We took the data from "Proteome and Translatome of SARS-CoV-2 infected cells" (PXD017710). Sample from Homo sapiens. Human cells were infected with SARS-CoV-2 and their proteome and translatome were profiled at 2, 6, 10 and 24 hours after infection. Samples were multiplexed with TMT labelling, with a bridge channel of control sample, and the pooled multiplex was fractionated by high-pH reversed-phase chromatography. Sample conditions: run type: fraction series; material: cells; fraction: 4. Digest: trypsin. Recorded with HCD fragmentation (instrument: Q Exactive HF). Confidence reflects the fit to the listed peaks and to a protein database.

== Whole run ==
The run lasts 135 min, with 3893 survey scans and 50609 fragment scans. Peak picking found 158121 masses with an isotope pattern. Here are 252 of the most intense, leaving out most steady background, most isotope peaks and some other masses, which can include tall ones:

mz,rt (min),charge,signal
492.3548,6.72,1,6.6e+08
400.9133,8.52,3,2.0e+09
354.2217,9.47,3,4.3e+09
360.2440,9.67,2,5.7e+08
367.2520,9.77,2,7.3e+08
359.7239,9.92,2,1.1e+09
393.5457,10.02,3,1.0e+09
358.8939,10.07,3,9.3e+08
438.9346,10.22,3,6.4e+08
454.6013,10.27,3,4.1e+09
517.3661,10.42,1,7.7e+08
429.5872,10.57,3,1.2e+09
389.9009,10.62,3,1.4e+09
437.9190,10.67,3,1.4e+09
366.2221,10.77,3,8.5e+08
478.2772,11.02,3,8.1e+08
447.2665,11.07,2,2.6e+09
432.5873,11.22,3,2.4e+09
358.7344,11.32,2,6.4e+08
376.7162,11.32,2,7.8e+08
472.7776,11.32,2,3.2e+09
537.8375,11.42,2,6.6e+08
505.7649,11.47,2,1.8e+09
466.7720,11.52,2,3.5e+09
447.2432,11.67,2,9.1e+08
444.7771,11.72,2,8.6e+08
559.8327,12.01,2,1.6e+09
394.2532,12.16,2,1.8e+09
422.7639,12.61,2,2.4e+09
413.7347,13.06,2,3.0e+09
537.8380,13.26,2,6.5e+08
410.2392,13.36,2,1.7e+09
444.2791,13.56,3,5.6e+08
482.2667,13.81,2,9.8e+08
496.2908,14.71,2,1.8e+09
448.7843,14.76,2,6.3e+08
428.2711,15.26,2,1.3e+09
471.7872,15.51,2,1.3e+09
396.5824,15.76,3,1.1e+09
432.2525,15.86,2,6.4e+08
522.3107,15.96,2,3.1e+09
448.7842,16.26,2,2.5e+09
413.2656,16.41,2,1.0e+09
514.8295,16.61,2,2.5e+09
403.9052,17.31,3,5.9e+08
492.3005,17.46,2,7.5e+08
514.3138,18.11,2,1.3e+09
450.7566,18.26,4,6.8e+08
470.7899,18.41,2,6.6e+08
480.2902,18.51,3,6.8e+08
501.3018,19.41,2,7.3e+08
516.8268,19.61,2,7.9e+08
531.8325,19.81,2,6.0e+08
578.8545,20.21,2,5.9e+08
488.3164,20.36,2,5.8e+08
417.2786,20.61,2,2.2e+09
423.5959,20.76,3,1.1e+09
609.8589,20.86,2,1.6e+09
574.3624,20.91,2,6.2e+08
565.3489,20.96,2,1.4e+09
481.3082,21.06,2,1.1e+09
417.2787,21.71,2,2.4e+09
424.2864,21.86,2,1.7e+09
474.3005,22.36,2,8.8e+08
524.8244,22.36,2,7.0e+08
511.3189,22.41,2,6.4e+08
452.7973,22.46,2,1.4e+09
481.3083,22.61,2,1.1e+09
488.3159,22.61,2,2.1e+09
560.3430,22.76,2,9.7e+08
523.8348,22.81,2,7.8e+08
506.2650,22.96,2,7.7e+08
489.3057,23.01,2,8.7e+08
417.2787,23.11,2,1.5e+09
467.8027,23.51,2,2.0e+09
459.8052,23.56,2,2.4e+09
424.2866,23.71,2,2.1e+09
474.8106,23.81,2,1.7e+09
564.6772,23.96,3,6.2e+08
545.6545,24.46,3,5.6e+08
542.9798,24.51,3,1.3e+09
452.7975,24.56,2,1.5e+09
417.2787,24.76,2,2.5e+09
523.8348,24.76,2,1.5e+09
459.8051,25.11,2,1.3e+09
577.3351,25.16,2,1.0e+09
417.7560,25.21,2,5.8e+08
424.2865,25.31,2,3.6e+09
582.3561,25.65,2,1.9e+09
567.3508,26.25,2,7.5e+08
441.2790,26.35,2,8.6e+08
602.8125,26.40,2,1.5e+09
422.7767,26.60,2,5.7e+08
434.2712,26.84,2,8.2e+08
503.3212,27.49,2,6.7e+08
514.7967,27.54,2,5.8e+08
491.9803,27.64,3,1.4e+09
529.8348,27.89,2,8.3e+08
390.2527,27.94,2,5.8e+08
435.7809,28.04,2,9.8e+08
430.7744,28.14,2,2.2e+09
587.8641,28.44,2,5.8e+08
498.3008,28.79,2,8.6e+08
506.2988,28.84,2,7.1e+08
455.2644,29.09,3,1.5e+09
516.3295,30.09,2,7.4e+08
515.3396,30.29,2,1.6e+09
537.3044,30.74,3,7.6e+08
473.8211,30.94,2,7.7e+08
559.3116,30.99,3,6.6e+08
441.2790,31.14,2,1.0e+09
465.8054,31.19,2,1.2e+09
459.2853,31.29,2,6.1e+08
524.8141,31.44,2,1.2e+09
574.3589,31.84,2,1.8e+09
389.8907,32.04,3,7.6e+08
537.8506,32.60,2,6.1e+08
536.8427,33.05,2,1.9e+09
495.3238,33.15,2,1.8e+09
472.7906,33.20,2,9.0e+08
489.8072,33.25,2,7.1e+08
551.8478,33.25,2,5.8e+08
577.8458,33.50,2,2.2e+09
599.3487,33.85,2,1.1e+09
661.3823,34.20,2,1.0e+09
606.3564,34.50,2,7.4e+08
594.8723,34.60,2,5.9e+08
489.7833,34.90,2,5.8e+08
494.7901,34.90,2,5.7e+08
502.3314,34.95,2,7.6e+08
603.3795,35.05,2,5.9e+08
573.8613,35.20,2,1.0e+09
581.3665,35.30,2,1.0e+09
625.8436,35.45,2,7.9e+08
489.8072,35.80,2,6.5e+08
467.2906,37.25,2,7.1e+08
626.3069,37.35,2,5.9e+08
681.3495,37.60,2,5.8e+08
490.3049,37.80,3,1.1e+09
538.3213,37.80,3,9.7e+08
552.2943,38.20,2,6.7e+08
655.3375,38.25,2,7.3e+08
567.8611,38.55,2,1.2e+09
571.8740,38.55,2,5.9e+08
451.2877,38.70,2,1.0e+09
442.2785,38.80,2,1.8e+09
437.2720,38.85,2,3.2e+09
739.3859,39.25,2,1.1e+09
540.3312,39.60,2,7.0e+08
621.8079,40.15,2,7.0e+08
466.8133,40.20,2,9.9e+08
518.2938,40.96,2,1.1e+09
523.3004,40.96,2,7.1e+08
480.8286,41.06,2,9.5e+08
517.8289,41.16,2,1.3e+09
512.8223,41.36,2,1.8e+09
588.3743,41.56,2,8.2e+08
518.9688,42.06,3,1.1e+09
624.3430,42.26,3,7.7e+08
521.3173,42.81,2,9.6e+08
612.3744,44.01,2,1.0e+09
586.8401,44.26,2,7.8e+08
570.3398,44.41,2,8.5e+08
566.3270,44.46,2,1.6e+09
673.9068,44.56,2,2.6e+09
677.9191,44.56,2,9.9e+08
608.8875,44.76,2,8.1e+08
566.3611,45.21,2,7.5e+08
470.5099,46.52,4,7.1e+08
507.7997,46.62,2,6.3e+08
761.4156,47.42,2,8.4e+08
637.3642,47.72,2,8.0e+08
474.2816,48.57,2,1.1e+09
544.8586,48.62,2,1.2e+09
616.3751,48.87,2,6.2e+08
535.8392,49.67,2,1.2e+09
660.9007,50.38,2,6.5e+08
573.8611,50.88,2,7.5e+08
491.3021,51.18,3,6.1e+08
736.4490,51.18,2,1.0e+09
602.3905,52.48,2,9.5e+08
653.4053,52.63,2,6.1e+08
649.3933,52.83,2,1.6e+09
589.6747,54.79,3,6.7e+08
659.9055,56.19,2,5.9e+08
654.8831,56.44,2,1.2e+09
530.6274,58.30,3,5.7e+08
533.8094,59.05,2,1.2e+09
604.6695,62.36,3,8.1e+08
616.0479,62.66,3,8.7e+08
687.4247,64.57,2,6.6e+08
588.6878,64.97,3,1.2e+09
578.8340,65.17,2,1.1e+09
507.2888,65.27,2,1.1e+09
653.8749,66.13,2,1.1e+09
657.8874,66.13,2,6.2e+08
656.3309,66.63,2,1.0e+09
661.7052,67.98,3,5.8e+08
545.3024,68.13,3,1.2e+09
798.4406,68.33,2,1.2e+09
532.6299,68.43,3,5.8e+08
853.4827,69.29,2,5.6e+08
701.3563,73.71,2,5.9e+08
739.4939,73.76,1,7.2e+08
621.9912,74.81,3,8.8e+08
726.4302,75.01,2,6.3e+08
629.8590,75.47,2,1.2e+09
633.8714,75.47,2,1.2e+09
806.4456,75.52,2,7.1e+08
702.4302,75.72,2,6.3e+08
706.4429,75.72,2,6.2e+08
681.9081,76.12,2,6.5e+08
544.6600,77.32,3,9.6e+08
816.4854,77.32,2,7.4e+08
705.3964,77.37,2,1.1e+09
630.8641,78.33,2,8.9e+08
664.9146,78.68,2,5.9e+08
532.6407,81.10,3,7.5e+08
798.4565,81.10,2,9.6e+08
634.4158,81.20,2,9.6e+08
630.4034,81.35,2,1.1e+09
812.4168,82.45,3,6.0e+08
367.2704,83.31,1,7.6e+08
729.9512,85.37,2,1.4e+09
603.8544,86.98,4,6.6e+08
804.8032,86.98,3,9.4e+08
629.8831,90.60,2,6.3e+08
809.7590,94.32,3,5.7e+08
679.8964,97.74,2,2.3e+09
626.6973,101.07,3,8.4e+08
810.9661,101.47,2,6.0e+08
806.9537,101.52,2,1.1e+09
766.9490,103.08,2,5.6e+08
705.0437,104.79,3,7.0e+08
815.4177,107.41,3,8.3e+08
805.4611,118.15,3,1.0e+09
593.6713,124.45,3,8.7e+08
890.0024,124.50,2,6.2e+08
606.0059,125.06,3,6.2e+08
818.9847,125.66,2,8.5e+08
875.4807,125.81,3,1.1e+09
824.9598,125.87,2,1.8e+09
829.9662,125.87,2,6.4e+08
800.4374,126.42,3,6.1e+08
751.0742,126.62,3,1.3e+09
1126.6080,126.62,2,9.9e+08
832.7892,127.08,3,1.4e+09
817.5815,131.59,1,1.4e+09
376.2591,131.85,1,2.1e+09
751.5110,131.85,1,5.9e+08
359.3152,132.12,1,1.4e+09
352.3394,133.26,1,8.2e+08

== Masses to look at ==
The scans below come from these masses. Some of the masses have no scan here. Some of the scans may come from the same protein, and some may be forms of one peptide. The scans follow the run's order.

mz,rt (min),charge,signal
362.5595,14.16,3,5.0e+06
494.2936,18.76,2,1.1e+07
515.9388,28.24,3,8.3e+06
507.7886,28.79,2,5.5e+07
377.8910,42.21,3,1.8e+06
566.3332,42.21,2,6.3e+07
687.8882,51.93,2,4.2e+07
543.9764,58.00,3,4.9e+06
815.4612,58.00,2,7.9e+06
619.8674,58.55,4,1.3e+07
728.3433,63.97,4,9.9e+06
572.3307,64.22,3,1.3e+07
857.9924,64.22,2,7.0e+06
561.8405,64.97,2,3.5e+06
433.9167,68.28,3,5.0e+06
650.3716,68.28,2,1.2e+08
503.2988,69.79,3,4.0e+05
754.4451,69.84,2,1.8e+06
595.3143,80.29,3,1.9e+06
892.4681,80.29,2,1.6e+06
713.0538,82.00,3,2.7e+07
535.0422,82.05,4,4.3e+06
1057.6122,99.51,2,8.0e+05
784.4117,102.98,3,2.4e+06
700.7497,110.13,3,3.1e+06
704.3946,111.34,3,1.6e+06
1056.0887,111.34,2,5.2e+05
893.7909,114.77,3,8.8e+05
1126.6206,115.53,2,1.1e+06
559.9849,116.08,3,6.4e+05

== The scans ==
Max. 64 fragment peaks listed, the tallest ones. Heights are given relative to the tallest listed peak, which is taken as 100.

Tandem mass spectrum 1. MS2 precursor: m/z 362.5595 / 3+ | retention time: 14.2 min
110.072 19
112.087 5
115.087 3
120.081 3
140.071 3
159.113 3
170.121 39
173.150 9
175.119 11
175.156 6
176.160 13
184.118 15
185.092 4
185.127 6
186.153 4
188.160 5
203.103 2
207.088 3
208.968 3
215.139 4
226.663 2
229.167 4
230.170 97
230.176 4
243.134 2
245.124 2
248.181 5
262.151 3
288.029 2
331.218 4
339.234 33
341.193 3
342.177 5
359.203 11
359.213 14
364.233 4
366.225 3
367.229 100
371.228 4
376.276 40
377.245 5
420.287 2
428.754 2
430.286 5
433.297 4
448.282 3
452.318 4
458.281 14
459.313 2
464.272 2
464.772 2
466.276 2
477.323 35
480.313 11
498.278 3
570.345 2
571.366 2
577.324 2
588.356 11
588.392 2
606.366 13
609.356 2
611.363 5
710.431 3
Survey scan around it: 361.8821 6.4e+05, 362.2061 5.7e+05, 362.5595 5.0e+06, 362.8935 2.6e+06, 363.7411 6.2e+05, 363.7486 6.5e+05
Fragment assignments: [(175.119, "y1+"), (262.151, "y2+"), (359.203, "y3+"), (359.213, "b1+"), (458.281, "b2+"), (571.366, "b3+"), (364.233, "b4++"), (245.124, "y2-NH3+"), (341.193, "y3-H2O+"), (342.177, "y3-NH3+"), (498.278, "y4-NH3+"), (611.363, "y5-NH3+"), (331.218, "a1+"), (430.286, "a2+"), (112.087, "R-NH3 immonium"), (230.170, "tag ion")]
Candidate: (+229.16)-EVLRPSR
How sure: 90%
Protein: Probable RNA polymerase II nuclear localization protein SLC7A6OS (SLC7A6OS, Q96CW6)

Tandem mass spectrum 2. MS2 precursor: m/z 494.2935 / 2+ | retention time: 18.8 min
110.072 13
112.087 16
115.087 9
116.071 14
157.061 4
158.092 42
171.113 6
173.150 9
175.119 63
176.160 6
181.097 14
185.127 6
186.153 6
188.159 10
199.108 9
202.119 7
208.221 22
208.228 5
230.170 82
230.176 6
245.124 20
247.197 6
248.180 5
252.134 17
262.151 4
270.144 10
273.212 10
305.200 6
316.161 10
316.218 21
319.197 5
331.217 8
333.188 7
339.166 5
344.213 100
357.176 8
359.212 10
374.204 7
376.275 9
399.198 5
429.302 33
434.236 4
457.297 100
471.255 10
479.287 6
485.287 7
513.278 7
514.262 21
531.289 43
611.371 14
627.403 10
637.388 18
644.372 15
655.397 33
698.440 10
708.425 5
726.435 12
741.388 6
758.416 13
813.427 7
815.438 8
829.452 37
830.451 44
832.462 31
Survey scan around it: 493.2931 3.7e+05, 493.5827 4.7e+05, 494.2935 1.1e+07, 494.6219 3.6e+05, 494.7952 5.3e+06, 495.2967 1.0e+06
Fragment assignments: [(175.119, "y1+"), (262.151, "y2+"), (333.188, "y3+"), (434.236, "y4+"), (531.289, "y5+"), (644.372, "y6+"), (344.213, "b1+"), (457.297, "b2+"), (655.397, "b4+"), (726.435, "b5+"), (158.092, "y1-NH3+"), (245.124, "y2-NH3+"), (316.161, "y3-NH3+"), (513.278, "y5-H2O+"), (514.262, "y5-NH3+"), (637.388, "b4-H2O+"), (708.425, "b5-H2O+"), (316.218, "a1+"), (429.302, "a2+"), (627.403, "a4+"), (698.440, "a5+"), (485.287, "precursor-H2O++"), (171.113, "internal PT-CO"), (181.097, "internal PT-H2O"), (199.108, "internal PT"), (252.134, "internal PTA-H2O"), (270.144, "internal PTA"), (357.176, "internal PTAS"), (112.087, "R-NH3 immonium"), (230.170, "tag ion")]
Candidate: (+229.16)-NLPTASR
How sure: 99%
Protein: RAD50-interacting protein 1 (RINT1, Q6NUQ1)

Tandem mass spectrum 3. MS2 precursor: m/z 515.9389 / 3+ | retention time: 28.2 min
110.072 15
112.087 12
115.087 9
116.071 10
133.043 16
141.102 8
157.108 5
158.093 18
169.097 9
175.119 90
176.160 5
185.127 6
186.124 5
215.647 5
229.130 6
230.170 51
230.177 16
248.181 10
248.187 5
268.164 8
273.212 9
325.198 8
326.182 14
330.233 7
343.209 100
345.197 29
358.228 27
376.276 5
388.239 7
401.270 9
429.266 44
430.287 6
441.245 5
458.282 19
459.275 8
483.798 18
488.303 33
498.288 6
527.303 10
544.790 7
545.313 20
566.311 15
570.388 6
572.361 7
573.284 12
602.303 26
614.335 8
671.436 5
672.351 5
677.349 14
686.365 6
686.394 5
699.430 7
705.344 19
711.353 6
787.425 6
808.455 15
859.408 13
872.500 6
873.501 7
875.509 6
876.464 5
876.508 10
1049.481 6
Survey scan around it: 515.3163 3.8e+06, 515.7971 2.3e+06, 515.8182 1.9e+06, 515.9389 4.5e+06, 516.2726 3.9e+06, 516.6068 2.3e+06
Fragment assignments: [(175.119, "y1+"), (343.209, "y3+"), (614.335, "y5+"), (345.197, "b1+"), (458.282, "b2+"), (545.313, "b3+"), (705.344, "b4+"), (544.790, "b7++"), (602.303, "b8++"), (157.108, "y1-H2O+"), (158.093, "y1-NH3+"), (229.130, "y2-NH3+"), (325.198, "y3-H2O+"), (326.182, "y3-NH3+"), (711.353, "y6-NH3+"), (527.303, "b3-H2O+"), (677.349, "b10-H2O++"), (430.287, "a2+"), (141.102, "internal PA-CO"), (169.097, "internal PA"), (112.087, "R-NH3 immonium"), (133.043, "C(cam) immonium"), (230.170, "tag ion")]
Candidate: (+229.16)-DISC(+57.02)LNRDPAR
How sure: 99%
Protein: Mitochondrial import inner membrane translocase subunit TIM50 (TIMM50, Q3ZCQ8)

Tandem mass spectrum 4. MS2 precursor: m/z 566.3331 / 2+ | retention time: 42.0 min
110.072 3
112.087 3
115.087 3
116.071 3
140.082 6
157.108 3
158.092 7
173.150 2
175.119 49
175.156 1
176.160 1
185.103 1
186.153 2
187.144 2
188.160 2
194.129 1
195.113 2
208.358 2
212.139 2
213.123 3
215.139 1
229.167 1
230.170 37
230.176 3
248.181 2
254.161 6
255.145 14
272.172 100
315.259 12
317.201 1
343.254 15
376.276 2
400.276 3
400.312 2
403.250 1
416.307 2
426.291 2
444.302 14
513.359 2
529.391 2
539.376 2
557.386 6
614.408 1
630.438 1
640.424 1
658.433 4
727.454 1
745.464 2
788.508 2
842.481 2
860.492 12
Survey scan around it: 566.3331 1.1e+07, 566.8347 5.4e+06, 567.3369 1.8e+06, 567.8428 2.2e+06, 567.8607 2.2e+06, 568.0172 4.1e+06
Fragment assignments: [(175.119, "y1+"), (272.172, "y2+"), (343.254, "b1+"), (444.302, "b2+"), (557.386, "b3+"), (658.433, "b4+"), (745.464, "b5+"), (860.492, "b6+"), (157.108, "y1-H2O+"), (158.092, "y1-NH3+"), (254.161, "y2-H2O+"), (255.145, "y2-NH3+"), (426.291, "b2-H2O+"), (539.376, "b3-H2O+"), (640.424, "b4-H2O+"), (727.454, "b5-H2O+"), (842.481, "b6-H2O+"), (315.259, "a1+"), (416.307, "a2+"), (529.391, "a3+"), (630.438, "a4+"), (187.144, "internal TL-CO"), (215.139, "internal TL"), (112.087, "R-NH3 immonium"), (230.170, "tag ion")]
Candidate: (+229.16)-ITLTSDPR
How sure: 99%
Protein: Ubiquitin-fold modifier 1 (UFM1, P61960)

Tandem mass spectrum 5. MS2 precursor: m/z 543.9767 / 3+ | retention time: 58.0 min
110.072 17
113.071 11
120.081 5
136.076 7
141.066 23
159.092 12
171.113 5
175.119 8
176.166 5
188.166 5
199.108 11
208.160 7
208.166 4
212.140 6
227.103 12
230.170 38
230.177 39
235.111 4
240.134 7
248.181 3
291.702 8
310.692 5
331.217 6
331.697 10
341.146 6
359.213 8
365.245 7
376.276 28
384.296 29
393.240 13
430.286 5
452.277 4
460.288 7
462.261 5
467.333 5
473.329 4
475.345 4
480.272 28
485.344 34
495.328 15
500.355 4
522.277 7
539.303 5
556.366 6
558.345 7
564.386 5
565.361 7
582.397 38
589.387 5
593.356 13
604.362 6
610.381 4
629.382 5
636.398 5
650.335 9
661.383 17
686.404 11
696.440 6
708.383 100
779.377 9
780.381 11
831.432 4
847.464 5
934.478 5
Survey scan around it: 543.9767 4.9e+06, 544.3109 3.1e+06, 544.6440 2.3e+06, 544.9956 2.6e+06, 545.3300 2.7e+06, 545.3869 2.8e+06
Fragment assignments: [(175.119, "y1+"), (460.288, "y4+"), (831.432, "y8+"), (331.217, "b1+"), (430.286, "b2+"), (558.345, "b3+"), (629.382, "b4+"), (686.404, "b5+"), (230.170, "tag ion")]
Candidate: (+229.16)-TVQAGLGQADALTR
How sure: 90%
Protein: tRNA (guanosine(18)-2'-O)-methyltransferase TARBP1 (TARBP1, Q13395)

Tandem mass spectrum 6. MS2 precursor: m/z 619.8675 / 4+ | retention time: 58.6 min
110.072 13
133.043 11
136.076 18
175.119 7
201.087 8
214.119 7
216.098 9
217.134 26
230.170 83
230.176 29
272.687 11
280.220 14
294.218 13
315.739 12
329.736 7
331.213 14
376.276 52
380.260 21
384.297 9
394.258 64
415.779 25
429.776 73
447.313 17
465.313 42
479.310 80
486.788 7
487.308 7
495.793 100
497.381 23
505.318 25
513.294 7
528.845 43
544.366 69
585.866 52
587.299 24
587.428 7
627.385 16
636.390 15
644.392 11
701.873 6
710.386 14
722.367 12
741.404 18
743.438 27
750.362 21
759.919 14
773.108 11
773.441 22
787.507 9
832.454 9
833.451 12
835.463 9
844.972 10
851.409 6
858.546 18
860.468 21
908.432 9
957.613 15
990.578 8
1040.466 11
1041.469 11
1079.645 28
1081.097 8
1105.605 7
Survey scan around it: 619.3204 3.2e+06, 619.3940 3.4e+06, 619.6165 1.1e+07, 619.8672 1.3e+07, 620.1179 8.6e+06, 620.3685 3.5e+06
Fragment assignments: [(376.276, "y1+"), (505.318, "y2+"), (331.213, "y3++"), (990.578, "y6+"), (495.793, "y6++"), (1105.605, "y7+"), (710.386, "y10++"), (759.919, "y11++"), (844.972, "y13++"), (587.428, "b1+"), (294.218, "b1++"), (329.736, "b2++"), (787.507, "b3+"), (394.258, "b3++"), (858.546, "b4+"), (429.776, "b4++"), (957.613, "b5+"), (479.310, "b5++"), (528.845, "b6++"), (585.866, "b7++"), (636.390, "b8++"), (743.438, "b10++"), (487.308, "y2-H2O+"), (644.392, "y3-NH3+"), (773.441, "y4-NH3+"), (860.468, "y5-NH3+"), (486.788, "y6-H2O++"), (701.873, "y10-NH3++"), (627.385, "b8-H2O++"), (201.087, "internal AE"), (214.119, "internal VN"), (216.098, "internal NT"), (230.170, "tag ion")]
Candidate: (+229.16)-K(+229.16)AEAVVNTVDISEREK(+229.16) selected as M+1
How sure: 99%
Protein: pre-rRNA 2'-O-ribose RNA methyltransferase FTSJ3 (FTSJ3, Q8IY81)

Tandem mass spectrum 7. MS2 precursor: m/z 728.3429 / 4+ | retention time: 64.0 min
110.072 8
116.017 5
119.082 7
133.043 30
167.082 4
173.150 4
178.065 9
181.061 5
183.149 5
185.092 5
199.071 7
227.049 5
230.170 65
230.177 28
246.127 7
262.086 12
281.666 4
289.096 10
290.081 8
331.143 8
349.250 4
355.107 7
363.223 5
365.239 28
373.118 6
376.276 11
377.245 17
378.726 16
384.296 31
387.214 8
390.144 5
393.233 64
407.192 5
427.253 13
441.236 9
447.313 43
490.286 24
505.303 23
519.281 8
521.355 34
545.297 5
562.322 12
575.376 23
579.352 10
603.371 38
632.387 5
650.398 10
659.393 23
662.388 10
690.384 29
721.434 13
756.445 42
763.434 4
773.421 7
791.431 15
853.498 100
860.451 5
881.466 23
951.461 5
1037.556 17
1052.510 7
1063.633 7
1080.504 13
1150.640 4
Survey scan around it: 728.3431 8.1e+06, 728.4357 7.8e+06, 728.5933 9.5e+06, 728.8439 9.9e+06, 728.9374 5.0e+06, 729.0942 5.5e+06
Fragment assignments: none
Candidate: no confident match
Several fragments fit a peptide of similar m/z: (+229.16)-YPIPPPDAK(+229.16)/2 at m/z 728.44, with y1+ 376.276, y2+ 447.313, b2+ 490.286, b3+ 603.371, y4+ 659.393, y5+ 756.445, y6+ 853.498, y8+ 1063.633

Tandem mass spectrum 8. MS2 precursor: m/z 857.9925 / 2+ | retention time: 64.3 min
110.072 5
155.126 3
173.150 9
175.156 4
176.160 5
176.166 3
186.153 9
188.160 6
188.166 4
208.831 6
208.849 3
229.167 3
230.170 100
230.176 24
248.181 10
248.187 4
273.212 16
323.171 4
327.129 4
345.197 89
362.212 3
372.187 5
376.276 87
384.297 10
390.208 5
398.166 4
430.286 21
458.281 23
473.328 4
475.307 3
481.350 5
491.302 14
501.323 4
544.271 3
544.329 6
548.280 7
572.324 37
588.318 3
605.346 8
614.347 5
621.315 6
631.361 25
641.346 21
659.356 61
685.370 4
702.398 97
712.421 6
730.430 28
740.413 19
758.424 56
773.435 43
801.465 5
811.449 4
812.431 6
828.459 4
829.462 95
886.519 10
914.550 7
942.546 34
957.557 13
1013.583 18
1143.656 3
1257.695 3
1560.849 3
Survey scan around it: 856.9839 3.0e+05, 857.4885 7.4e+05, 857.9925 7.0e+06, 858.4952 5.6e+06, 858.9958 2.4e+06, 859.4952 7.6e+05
Fragment assignments: [(376.276, "y1+"), (491.302, "y2+"), (605.346, "y3+"), (702.398, "y4+"), (773.435, "y5+"), (886.519, "y6+"), (957.557, "y7+"), (1143.656, "y9+"), (1257.695, "y10+"), (345.197, "b1+"), (458.281, "b2+"), (572.324, "b3+"), (659.356, "b4+"), (758.424, "b5+"), (829.462, "b6+"), (942.546, "b7+"), (1013.583, "b8+"), (588.318, "y3-NH3+"), (685.370, "y4-NH3+"), (641.346, "b4-H2O+"), (740.413, "b5-H2O+"), (811.449, "b6-H2O+"), (812.431, "b6-NH3+"), (430.286, "a2+"), (544.329, "a3+"), (631.361, "a4+"), (730.430, "a5+"), (801.465, "a6+"), (914.550, "a7+"), (327.129, "internal PND"), (372.187, "internal NSVA"), (398.166, "internal APND"), (230.170, "tag ion")]
Candidate: (+229.16)-DINSVAIAPNDK(+229.16)
How sure: 99%
Protein: Transducin beta-like protein 3 (TBL3, Q12788)

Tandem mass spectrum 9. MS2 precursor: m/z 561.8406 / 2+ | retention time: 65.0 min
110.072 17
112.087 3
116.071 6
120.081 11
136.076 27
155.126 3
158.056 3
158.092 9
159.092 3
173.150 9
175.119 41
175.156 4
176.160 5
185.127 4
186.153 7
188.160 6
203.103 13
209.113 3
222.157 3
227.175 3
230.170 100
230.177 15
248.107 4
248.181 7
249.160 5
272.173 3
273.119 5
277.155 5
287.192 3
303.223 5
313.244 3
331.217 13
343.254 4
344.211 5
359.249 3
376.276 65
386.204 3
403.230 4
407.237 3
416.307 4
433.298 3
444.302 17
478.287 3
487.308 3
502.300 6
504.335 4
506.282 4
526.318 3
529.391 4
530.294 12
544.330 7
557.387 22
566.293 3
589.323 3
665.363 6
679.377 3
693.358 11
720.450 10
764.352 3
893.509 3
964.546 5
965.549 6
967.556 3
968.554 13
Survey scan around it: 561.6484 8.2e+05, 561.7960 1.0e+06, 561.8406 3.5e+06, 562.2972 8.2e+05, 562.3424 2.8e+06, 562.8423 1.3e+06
Fragment assignments: [(175.119, "y1+"), (403.230, "y3+"), (566.293, "y4+"), (679.377, "y5+"), (331.217, "b1+"), (444.302, "b2+"), (557.387, "b3+"), (720.450, "b4+"), (158.092, "y1-NH3+"), (273.119, "y2-NH3+"), (386.204, "y3-NH3+"), (303.223, "a1+"), (416.307, "a2+"), (529.391, "a3+"), (112.087, "R-NH3 immonium"), (136.076, "Y immonium"), (230.170, "tag ion")]
Candidate: (+229.16)-TIIYLDR
How sure: 98%
Protein: Midasin (MDN1, Q9NU22)

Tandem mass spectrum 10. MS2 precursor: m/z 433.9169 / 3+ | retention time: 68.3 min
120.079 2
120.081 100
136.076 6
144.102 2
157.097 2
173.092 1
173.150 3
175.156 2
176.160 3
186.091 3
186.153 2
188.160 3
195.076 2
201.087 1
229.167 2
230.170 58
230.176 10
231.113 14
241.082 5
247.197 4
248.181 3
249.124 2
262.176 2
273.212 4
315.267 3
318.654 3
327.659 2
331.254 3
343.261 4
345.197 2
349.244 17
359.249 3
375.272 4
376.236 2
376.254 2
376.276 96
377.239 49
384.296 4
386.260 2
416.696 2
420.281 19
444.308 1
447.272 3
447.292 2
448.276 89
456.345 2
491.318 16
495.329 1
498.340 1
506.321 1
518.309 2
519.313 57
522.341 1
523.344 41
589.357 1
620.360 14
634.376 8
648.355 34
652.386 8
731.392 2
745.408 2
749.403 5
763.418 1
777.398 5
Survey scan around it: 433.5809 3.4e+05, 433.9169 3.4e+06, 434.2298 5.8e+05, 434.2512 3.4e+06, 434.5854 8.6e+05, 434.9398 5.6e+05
Fragment assignments: [(376.276, "y1+"), (523.344, "y2+"), (262.176, "y2++"), (652.386, "y3+"), (377.239, "b1+"), (448.276, "b2+"), (519.313, "b3+"), (648.355, "b4+"), (777.398, "b5+"), (359.249, "y1-NH3+"), (506.321, "y2-NH3+"), (634.376, "y3-H2O+"), (763.418, "y4-H2O+"), (349.244, "a1+"), (420.281, "a2+"), (491.318, "a3+"), (620.360, "a4+"), (749.403, "a5+"), (173.092, "internal AE-CO"), (201.087, "internal AE"), (120.081, "F immonium"), (230.170, "tag ion")]
Candidate: (+229.16)-FAAEEFK(+229.16)
How sure: 99%
Protein: Ubiquitin-fold modifier 1 (UFM1, P61960)

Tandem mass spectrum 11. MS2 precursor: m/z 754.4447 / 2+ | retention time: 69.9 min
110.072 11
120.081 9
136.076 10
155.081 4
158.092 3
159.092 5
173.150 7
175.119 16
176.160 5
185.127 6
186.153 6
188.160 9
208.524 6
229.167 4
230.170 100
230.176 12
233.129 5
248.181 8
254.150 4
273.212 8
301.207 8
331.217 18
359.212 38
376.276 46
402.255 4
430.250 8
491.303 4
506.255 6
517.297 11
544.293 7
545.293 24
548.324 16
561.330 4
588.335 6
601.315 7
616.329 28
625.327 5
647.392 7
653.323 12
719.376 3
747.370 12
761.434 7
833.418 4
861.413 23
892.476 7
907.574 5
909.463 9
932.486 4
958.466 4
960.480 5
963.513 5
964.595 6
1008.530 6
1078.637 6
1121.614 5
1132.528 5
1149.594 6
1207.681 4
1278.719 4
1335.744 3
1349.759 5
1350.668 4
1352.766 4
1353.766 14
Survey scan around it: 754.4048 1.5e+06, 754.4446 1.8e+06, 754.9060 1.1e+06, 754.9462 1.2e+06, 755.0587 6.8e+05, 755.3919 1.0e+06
Fragment assignments: [(175.119, "y1+"), (907.574, "y9+"), (964.595, "y10+"), (1078.637, "y11+"), (1207.681, "y12+"), (301.207, "b1+"), (430.250, "b2+"), (544.293, "b3+"), (601.315, "b4+"), (909.463, "b8+"), (1008.530, "b9+"), (1121.614, "b10+"), (158.092, "y1-NH3+"), (273.212, "a1+"), (402.255, "a2+"), (230.170, "tag ion")]
Candidate: (+229.16)-AENGPGPGVLVLR
How sure: 99%
Protein: Insulin-like growth factor 1 receptor (IGF1R, P08069)
Probable second peptide in the scan: (+229.16)-EWAMNVGDK(+229.16)/2 at m/z 754.40, with y1+ 376.276, y2+ 491.303, b2+ 545.293, y3+ 548.324, b3+ 616.329, y4+ 647.392, b4+ 747.370, y5+ 761.434, b5+ 861.413, y6+ 892.476, b6+ 960.480, y7+ 963.513, b8+ 1132.528, y8+ 1149.594

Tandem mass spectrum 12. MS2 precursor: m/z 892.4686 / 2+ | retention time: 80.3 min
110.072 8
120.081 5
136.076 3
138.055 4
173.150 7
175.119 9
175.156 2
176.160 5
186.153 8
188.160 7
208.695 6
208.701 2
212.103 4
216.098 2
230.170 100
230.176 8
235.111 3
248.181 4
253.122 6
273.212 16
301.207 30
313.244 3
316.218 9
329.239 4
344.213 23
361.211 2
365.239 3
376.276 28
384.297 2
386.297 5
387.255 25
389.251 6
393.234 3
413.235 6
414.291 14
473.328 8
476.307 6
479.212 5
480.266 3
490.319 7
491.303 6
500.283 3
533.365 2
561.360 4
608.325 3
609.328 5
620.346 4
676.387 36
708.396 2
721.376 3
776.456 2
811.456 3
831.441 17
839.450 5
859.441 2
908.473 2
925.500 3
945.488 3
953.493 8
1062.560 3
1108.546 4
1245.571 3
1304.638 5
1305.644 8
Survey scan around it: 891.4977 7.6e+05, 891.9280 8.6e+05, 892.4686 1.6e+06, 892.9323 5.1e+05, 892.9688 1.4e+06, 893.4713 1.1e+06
Fragment assignments: [(376.276, "y1+"), (491.303, "y2+"), (620.346, "y3+"), (831.441, "y5+"), (945.488, "y6+"), (1108.546, "y7+"), (301.207, "b1+"), (414.291, "b2+"), (561.360, "b3+"), (676.387, "b4+"), (839.450, "b5+"), (953.493, "b6+"), (273.212, "a1+"), (386.297, "a2+"), (533.365, "a3+"), (811.456, "a5+"), (925.500, "a6+"), (120.081, "F immonium"), (136.076, "Y immonium"), (230.170, "tag ion")]
Candidate: (+229.16)-ALFDYNPNEDK(+229.16)
How sure: 99%
Protein: MAGUK p55 subfamily member 7 (MPP7, Q5T2T1)

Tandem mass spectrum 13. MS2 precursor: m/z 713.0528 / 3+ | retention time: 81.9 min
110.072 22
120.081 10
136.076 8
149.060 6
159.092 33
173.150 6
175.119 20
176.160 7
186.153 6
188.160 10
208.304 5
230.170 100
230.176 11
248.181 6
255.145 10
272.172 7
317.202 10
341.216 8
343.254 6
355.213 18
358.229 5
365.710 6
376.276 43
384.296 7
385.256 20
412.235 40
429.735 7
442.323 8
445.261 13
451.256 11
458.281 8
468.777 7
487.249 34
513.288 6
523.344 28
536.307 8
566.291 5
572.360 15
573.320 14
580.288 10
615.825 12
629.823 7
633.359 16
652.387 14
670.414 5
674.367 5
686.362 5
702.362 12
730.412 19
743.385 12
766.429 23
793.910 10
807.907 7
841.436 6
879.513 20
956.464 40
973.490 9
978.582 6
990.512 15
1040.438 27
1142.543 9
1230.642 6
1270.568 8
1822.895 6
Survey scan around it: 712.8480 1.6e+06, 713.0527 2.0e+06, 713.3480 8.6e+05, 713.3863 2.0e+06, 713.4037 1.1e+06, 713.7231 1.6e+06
Fragment assignments: [(376.276, "y1+"), (523.344, "y2+"), (652.387, "y3+"), (766.429, "y4+"), (879.513, "y5+"), (978.582, "y6+"), (317.202, "b1+"), (445.261, "b2+"), (573.320, "b3+"), (702.362, "b4+"), (429.735, "b5++"), (973.490, "b6+"), (487.249, "b6++"), (580.288, "b7++"), (629.823, "b8++"), (686.362, "b9++"), (743.385, "b10++"), (807.907, "b11++"), (841.436, "b5-NH3+"), (956.464, "b6-NH3+"), (1142.543, "b7-NH3+"), (674.367, "a4+"), (120.081, "F immonium"), (159.092, "W immonium"), (230.170, "tag ion")]
Candidate: (+229.16)-SQQERDWVLNEFK(+229.16)
How sure: 99%
Protein: Probable ATP-dependent RNA helicase DDX5 (DDX5, P17844)

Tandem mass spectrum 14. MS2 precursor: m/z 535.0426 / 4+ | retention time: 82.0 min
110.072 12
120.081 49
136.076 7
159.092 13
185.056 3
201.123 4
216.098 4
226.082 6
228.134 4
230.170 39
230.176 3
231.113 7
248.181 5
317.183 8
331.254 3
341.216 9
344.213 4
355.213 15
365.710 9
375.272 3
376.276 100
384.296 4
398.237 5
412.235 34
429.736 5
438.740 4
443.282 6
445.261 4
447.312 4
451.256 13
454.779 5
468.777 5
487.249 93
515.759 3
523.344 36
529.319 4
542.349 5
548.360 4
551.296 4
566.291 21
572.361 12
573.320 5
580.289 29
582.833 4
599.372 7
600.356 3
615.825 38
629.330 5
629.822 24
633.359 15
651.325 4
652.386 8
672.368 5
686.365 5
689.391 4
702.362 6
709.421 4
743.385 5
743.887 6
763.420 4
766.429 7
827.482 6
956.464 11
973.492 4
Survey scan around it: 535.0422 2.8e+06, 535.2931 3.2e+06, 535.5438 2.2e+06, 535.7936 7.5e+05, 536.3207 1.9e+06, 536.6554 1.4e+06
The same neutral mass as scan 13, at another charge and at about the same time. Recurring here: that scan's b7++, b8++, b9++, b10++, y1+, y2+, y3+ and y4+.
Fragment assignments: [(376.276, "y1+"), (523.344, "y2+"), (652.386, "y3+"), (766.429, "y4+"), (582.833, "y7++"), (445.261, "b2+"), (573.320, "b3+"), (702.362, "b4+"), (429.736, "b5++"), (973.492, "b6+"), (487.249, "b6++"), (580.289, "b7++"), (629.822, "b8++"), (686.365, "b9++"), (743.385, "b10++"), (956.464, "b6-NH3+"), (228.134, "internal LN"), (120.081, "F immonium"), (159.092, "W immonium"), (230.170, "tag ion"), (743.887, "b10++ isotope")]
Candidate: (+229.16)-SQQERDWVLNEFK(+229.16)
How sure: 99%
Protein: Probable ATP-dependent RNA helicase DDX5 (DDX5, P17844)

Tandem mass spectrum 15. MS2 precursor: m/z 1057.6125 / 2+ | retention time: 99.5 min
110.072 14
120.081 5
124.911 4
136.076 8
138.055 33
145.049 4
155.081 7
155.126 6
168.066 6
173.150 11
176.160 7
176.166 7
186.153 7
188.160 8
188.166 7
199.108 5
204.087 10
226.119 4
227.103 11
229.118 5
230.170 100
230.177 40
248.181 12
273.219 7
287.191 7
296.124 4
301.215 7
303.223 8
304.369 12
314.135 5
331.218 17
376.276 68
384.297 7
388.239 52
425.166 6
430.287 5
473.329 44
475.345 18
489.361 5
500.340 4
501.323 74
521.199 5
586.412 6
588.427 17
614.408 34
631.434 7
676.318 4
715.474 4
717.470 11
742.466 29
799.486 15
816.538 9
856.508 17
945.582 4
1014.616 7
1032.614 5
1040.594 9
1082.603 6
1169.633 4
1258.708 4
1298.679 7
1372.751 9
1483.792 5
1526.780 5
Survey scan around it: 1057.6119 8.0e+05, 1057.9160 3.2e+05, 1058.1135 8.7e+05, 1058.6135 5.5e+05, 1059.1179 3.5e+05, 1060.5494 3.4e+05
Fragment assignments: [(376.276, "y1+"), (475.345, "y2+"), (588.427, "y3+"), (717.470, "y4+"), (816.538, "y5+"), (945.582, "y6+"), (1032.614, "y7+"), (1258.708, "y9+"), (1372.751, "y11+"), (331.218, "b1+"), (388.239, "b2+"), (501.323, "b3+"), (614.408, "b4+"), (742.466, "b5+"), (799.486, "b6+"), (856.508, "b7+"), (1082.603, "b9+"), (1169.633, "b10+"), (1298.679, "b11+"), (1526.780, "b13+"), (1483.792, "y12-NH3+"), (303.223, "a1+"), (473.329, "a3+"), (586.412, "a4+"), (155.081, "internal GP"), (199.108, "internal PE-CO"), (227.103, "internal PE"), (229.118, "internal EV"), (296.124, "internal PES-H2O"), (314.135, "internal PES"), (230.170, "tag ion")]
Candidate: (+229.16)-TGILQGGPESEVELVK(+229.16)
How sure: 99%
Protein: Pyruvate kinase PKLR (PKLR, P30613)

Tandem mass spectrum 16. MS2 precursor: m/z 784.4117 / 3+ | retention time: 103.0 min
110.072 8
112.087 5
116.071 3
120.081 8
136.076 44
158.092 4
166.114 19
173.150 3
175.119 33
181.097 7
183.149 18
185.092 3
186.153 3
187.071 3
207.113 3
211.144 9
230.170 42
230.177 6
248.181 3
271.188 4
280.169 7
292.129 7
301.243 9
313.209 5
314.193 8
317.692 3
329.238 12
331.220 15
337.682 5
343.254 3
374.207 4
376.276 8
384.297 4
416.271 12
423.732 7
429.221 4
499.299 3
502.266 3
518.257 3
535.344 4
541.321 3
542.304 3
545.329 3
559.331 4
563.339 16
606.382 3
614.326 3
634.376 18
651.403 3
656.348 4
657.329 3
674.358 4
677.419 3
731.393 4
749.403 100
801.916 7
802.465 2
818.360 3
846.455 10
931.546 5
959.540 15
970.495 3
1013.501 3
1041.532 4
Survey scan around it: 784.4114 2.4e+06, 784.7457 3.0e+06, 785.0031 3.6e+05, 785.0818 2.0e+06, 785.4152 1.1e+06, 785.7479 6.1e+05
Fragment assignments: [(175.119, "y1+"), (331.220, "y2+"), (166.114, "y2++"), (559.331, "y4+"), (280.169, "y4++"), (674.358, "y5+"), (337.682, "y5++"), (801.916, "y14++"), (329.238, "b1+"), (416.271, "b2+"), (563.339, "b3+"), (634.376, "b4+"), (749.403, "b5+"), (846.455, "b6+"), (959.540, "b7+"), (158.092, "y1-NH3+"), (313.209, "y2-H2O+"), (314.193, "y2-NH3+"), (429.221, "y3-NH3+"), (541.321, "y4-H2O+"), (542.304, "y4-NH3+"), (656.348, "y5-H2O+"), (657.329, "y5-NH3+"), (1013.501, "y9-NH3+"), (545.329, "b3-H2O+"), (731.393, "b5-H2O+"), (301.243, "a1+"), (535.344, "a3+"), (606.382, "a4+"), (931.546, "a7+"), (183.149, "internal PI-CO"), (187.071, "internal AD"), (211.144, "internal PI"), (292.129, "internal YQ"), (374.207, "internal PIY"), (502.266, "internal PIYQ"), (112.087, "R-NH3 immonium"), (120.081, "F immonium"), (136.076, "Y immonium"), (230.170, "tag ion")]
Candidate: (+229.16)-VSFADPIYQAGLADDIDRR
How sure: 99%
Protein: Telomere-associated protein RIF1 (RIF1, Q5UIP0)

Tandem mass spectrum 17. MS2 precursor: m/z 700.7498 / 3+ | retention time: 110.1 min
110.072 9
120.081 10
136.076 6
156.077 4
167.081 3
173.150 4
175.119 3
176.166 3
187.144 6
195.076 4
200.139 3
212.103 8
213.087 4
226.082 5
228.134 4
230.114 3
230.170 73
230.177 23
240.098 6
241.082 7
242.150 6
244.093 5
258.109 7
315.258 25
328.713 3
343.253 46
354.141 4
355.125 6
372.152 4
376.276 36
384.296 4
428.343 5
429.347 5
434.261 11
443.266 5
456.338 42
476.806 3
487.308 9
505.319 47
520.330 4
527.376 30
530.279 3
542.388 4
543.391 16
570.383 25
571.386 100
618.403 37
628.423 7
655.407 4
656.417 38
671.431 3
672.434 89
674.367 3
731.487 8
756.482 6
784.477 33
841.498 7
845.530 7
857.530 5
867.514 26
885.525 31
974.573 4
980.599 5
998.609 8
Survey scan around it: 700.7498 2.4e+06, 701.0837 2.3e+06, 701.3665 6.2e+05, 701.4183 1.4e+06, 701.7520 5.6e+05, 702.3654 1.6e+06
Fragment assignments: [(376.276, "y1+"), (505.319, "y2+"), (618.403, "y3+"), (731.487, "y4+"), (845.530, "y5+"), (974.573, "y6+"), (343.253, "b1+"), (456.338, "b2+"), (527.376, "b3+"), (656.417, "b4+"), (784.477, "b5+"), (885.525, "b6+"), (998.609, "b7+"), (487.308, "y2-H2O+"), (867.514, "b6-H2O+"), (980.599, "b7-H2O+"), (315.258, "a1+"), (428.343, "a2+"), (628.423, "a4+"), (756.482, "a5+"), (857.530, "a6+"), (200.139, "internal NL-CO"), (212.103, "internal QT-H2O"), (226.082, "internal EN-H2O"), (228.134, "internal NL"), (230.114, "internal QT"), (240.098, "internal EQ-H2O"), (242.150, "internal LQ"), (244.093, "internal EN"), (258.109, "internal EQ"), (354.141, "internal QEN-H2O"), (372.152, "internal QEN"), (230.170, "tag ion")]
Candidate: (+229.16)-LIAEQTLQENLIEK(+229.16)
How sure: 99%
Protein: Telomere-associated protein RIF1 (RIF1, Q5UIP0)

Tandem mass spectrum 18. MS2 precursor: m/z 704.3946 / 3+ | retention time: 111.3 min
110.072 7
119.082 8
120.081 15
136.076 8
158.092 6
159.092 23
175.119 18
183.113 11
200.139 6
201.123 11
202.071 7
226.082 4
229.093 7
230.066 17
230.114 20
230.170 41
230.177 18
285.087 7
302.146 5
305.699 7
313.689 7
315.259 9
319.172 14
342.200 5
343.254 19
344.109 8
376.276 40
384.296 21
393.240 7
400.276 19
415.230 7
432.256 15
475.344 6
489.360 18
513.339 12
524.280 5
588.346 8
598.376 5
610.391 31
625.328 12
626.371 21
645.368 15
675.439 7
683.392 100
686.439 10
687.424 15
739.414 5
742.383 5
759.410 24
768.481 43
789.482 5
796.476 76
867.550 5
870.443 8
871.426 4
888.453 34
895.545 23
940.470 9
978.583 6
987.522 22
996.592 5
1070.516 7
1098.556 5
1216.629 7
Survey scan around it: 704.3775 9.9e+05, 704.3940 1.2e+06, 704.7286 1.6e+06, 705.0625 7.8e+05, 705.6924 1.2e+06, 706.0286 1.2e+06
Fragment assignments: [(175.119, "y1+"), (319.172, "y3+"), (432.256, "y4+"), (588.346, "y6+"), (645.368, "y7+"), (759.410, "y8+"), (888.453, "y9+"), (987.522, "y10+"), (1216.629, "y12+"), (343.254, "b1+"), (400.276, "b2+"), (626.371, "b4+"), (683.392, "b5+"), (796.476, "b6+"), (895.545, "b7+"), (996.592, "b8+"), (158.092, "y1-NH3+"), (302.146, "y3-NH3+"), (415.230, "y4-NH3+"), (742.383, "y8-NH3+"), (870.443, "y9-H2O+"), (871.426, "y9-NH3+"), (1098.556, "y11-NH3+"), (978.583, "b8-H2O+"), (315.259, "a1+"), (598.376, "a4+"), (768.481, "a6+"), (867.550, "a7+"), (183.113, "internal VT-H2O"), (201.123, "internal VT"), (229.093, "internal NGG"), (230.114, "internal TQ"), (230.170, "tag ion")]
Candidate: (+229.16)-IGPEGLVTQVENGGVLGSR
How sure: 99%
Protein: Pyruvate kinase PKLR (PKLR, P30613)

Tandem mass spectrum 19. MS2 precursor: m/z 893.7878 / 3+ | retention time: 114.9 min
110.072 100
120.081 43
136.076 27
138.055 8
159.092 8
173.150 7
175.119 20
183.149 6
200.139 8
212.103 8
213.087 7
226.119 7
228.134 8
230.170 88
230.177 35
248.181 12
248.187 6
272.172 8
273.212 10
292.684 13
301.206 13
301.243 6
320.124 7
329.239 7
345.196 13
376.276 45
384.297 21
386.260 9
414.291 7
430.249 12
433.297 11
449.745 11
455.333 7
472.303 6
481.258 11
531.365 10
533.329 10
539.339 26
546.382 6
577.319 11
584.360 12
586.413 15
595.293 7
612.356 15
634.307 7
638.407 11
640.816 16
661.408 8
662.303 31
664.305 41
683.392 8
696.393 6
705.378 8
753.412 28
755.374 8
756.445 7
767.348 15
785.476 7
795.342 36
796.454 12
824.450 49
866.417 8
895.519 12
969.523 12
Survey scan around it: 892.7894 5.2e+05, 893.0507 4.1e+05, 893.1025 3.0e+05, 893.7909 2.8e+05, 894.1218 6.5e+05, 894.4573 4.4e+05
Fragment assignments: [(376.276, "y1+"), (539.339, "y2+"), (638.407, "y3+"), (785.476, "y4+"), (329.239, "b1+"), (386.260, "b2+"), (533.329, "b3+"), (696.393, "b4+"), (753.412, "b5+"), (824.450, "b6+"), (481.258, "b7++"), (640.816, "b10++"), (301.243, "a1+"), (796.454, "a6+"), (320.124, "internal FGD"), (110.072, "H immonium"), (120.081, "F immonium"), (136.076, "Y immonium"), (230.170, "tag ion")]
Candidate: (+229.16)-VGFYGAHFGDLDEQEFVYK(+229.16)
How sure: 99%
Protein: Dedicator of cytokinesis protein 6 (DOCK6, Q96HP0)

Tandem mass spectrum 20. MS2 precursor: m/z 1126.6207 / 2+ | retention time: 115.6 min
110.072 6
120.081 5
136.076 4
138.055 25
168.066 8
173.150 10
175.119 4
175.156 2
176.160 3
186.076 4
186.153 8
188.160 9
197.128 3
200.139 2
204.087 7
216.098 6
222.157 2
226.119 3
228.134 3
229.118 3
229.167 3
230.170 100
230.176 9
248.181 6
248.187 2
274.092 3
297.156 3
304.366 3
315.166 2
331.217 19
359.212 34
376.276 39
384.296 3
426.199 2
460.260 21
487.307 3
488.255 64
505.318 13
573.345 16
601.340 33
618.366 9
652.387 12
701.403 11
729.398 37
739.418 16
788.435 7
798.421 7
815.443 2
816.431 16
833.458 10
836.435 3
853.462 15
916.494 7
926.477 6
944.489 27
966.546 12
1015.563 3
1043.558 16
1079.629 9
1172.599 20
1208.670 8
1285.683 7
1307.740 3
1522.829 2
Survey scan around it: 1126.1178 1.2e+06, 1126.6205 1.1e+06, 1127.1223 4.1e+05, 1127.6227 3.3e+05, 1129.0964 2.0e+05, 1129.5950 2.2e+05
Fragment assignments: none
Candidate: unassigned

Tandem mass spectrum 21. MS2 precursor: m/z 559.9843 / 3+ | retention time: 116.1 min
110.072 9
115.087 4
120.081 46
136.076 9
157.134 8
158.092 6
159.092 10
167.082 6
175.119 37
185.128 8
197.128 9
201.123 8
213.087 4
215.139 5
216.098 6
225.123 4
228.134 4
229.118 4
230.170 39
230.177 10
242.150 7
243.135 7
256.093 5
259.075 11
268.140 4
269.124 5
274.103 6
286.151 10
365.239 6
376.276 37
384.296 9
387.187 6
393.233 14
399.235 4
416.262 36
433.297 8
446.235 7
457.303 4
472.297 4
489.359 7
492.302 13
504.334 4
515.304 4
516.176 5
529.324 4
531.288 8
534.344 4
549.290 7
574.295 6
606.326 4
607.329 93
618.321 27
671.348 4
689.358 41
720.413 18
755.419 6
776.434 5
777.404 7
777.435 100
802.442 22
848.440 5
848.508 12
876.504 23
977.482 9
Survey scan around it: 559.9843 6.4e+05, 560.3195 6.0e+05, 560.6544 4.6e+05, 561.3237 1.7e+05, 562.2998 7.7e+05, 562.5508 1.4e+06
Fragment assignments: [(175.119, "y1+"), (416.262, "y3+"), (531.288, "y4+"), (618.321, "y5+"), (689.358, "y6+"), (802.442, "y7+"), (393.233, "b1+"), (492.302, "b2+"), (607.329, "b3+"), (720.413, "b4+"), (777.435, "b5+"), (876.504, "b6+"), (158.092, "y1-NH3+"), (286.151, "y2-NH3+"), (399.235, "y3-NH3+"), (671.348, "y6-H2O+"), (365.239, "a1+"), (848.508, "a6+"), (157.134, "internal LA-CO"), (185.128, "internal LA"), (201.123, "internal DI-CO"), (229.118, "internal DI"), (242.150, "internal LQ"), (256.093, "internal ASD-H2O"), (274.103, "internal ASD"), (387.187, "internal LASD"), (136.076, "Y immonium"), (230.170, "tag ion")]
Candidate: (+229.16)-YVDIGVLASDLQR
How sure: 99%
Protein: Nuclear valosin-containing protein-like (NVL, O15381)

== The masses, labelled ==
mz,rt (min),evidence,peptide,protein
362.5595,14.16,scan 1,(+229.16)-EVLRPSR,SLC7A6OS
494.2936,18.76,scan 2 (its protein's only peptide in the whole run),(+229.16)-NLPTASR,RINT1 (rests on one peptide)
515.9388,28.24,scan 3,(+229.16)-DISC(+57.02)LNRDPAR,TIMM50
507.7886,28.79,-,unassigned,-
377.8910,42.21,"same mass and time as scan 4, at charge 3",(+229.16)-ITLTSDPR,UFM1
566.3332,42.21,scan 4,(+229.16)-ITLTSDPR,UFM1
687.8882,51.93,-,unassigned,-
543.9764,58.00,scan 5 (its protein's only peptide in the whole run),(+229.16)-TVQAGLGQADALTR,TARBP1 (rests on one peptide)
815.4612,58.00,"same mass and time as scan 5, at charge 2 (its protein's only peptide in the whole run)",(+229.16)-TVQAGLGQADALTR,TARBP1 (rests on one peptide)
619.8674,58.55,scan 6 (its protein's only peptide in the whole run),(+229.16)-K(+229.16)AEAVVNTVDISEREK(+229.16) selected as M+1,FTSJ3 (rests on one peptide)
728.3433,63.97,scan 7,unassigned,-
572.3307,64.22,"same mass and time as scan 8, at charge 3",(+229.16)-DINSVAIAPNDK(+229.16),TBL3
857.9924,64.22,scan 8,(+229.16)-DINSVAIAPNDK(+229.16),TBL3
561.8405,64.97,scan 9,(+229.16)-TIIYLDR,MDN1
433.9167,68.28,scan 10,(+229.16)-FAAEEFK(+229.16),UFM1
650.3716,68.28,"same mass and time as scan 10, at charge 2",(+229.16)-FAAEEFK(+229.16),UFM1
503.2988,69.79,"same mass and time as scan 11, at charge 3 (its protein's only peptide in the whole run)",(+229.16)-AENGPGPGVLVLR,IGF1R (rests on one peptide)
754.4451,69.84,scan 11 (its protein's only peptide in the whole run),(+229.16)-AENGPGPGVLVLR,IGF1R (rests on one peptide)
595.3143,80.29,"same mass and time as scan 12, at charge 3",(+229.16)-ALFDYNPNEDK(+229.16),MPP7
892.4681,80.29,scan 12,(+229.16)-ALFDYNPNEDK(+229.16),MPP7
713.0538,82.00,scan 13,(+229.16)-SQQERDWVLNEFK(+229.16),DDX5
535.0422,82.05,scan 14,(+229.16)-SQQERDWVLNEFK(+229.16),DDX5
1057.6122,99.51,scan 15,(+229.16)-TGILQGGPESEVELVK(+229.16),PKLR
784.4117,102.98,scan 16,(+229.16)-VSFADPIYQAGLADDIDRR,RIF1
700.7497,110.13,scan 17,(+229.16)-LIAEQTLQENLIEK(+229.16),RIF1
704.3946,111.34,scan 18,(+229.16)-IGPEGLVTQVENGGVLGSR,PKLR
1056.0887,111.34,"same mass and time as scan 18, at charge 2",(+229.16)-IGPEGLVTQVENGGVLGSR,PKLR
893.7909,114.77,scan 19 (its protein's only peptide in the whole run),(+229.16)-VGFYGAHFGDLDEQEFVYK(+229.16),DOCK6 (rests on one peptide)
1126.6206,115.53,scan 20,unassigned,-
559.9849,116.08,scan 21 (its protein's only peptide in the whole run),(+229.16)-YVDIGVLASDLQR,NVL (rests on one peptide)

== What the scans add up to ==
- Scans 4 and 10: 2 peptides of Ubiquitin-fold modifier 1 (UFM1, P61960). These scans cover residues 8-15 and 35-41 of its 85 residues.
- Scans 15 and 18: 2 peptides of Pyruvate kinase PKLR (PKLR, P30613). These scans cover residues 164-179 and 231-249 of its 574 residues.
- Scans 16 and 17: 2 peptides of Telomere-associated protein RIF1 (RIF1, Q5UIP0). These scans cover residues 1468-1481 and 2204-2222 of its 2472 residues.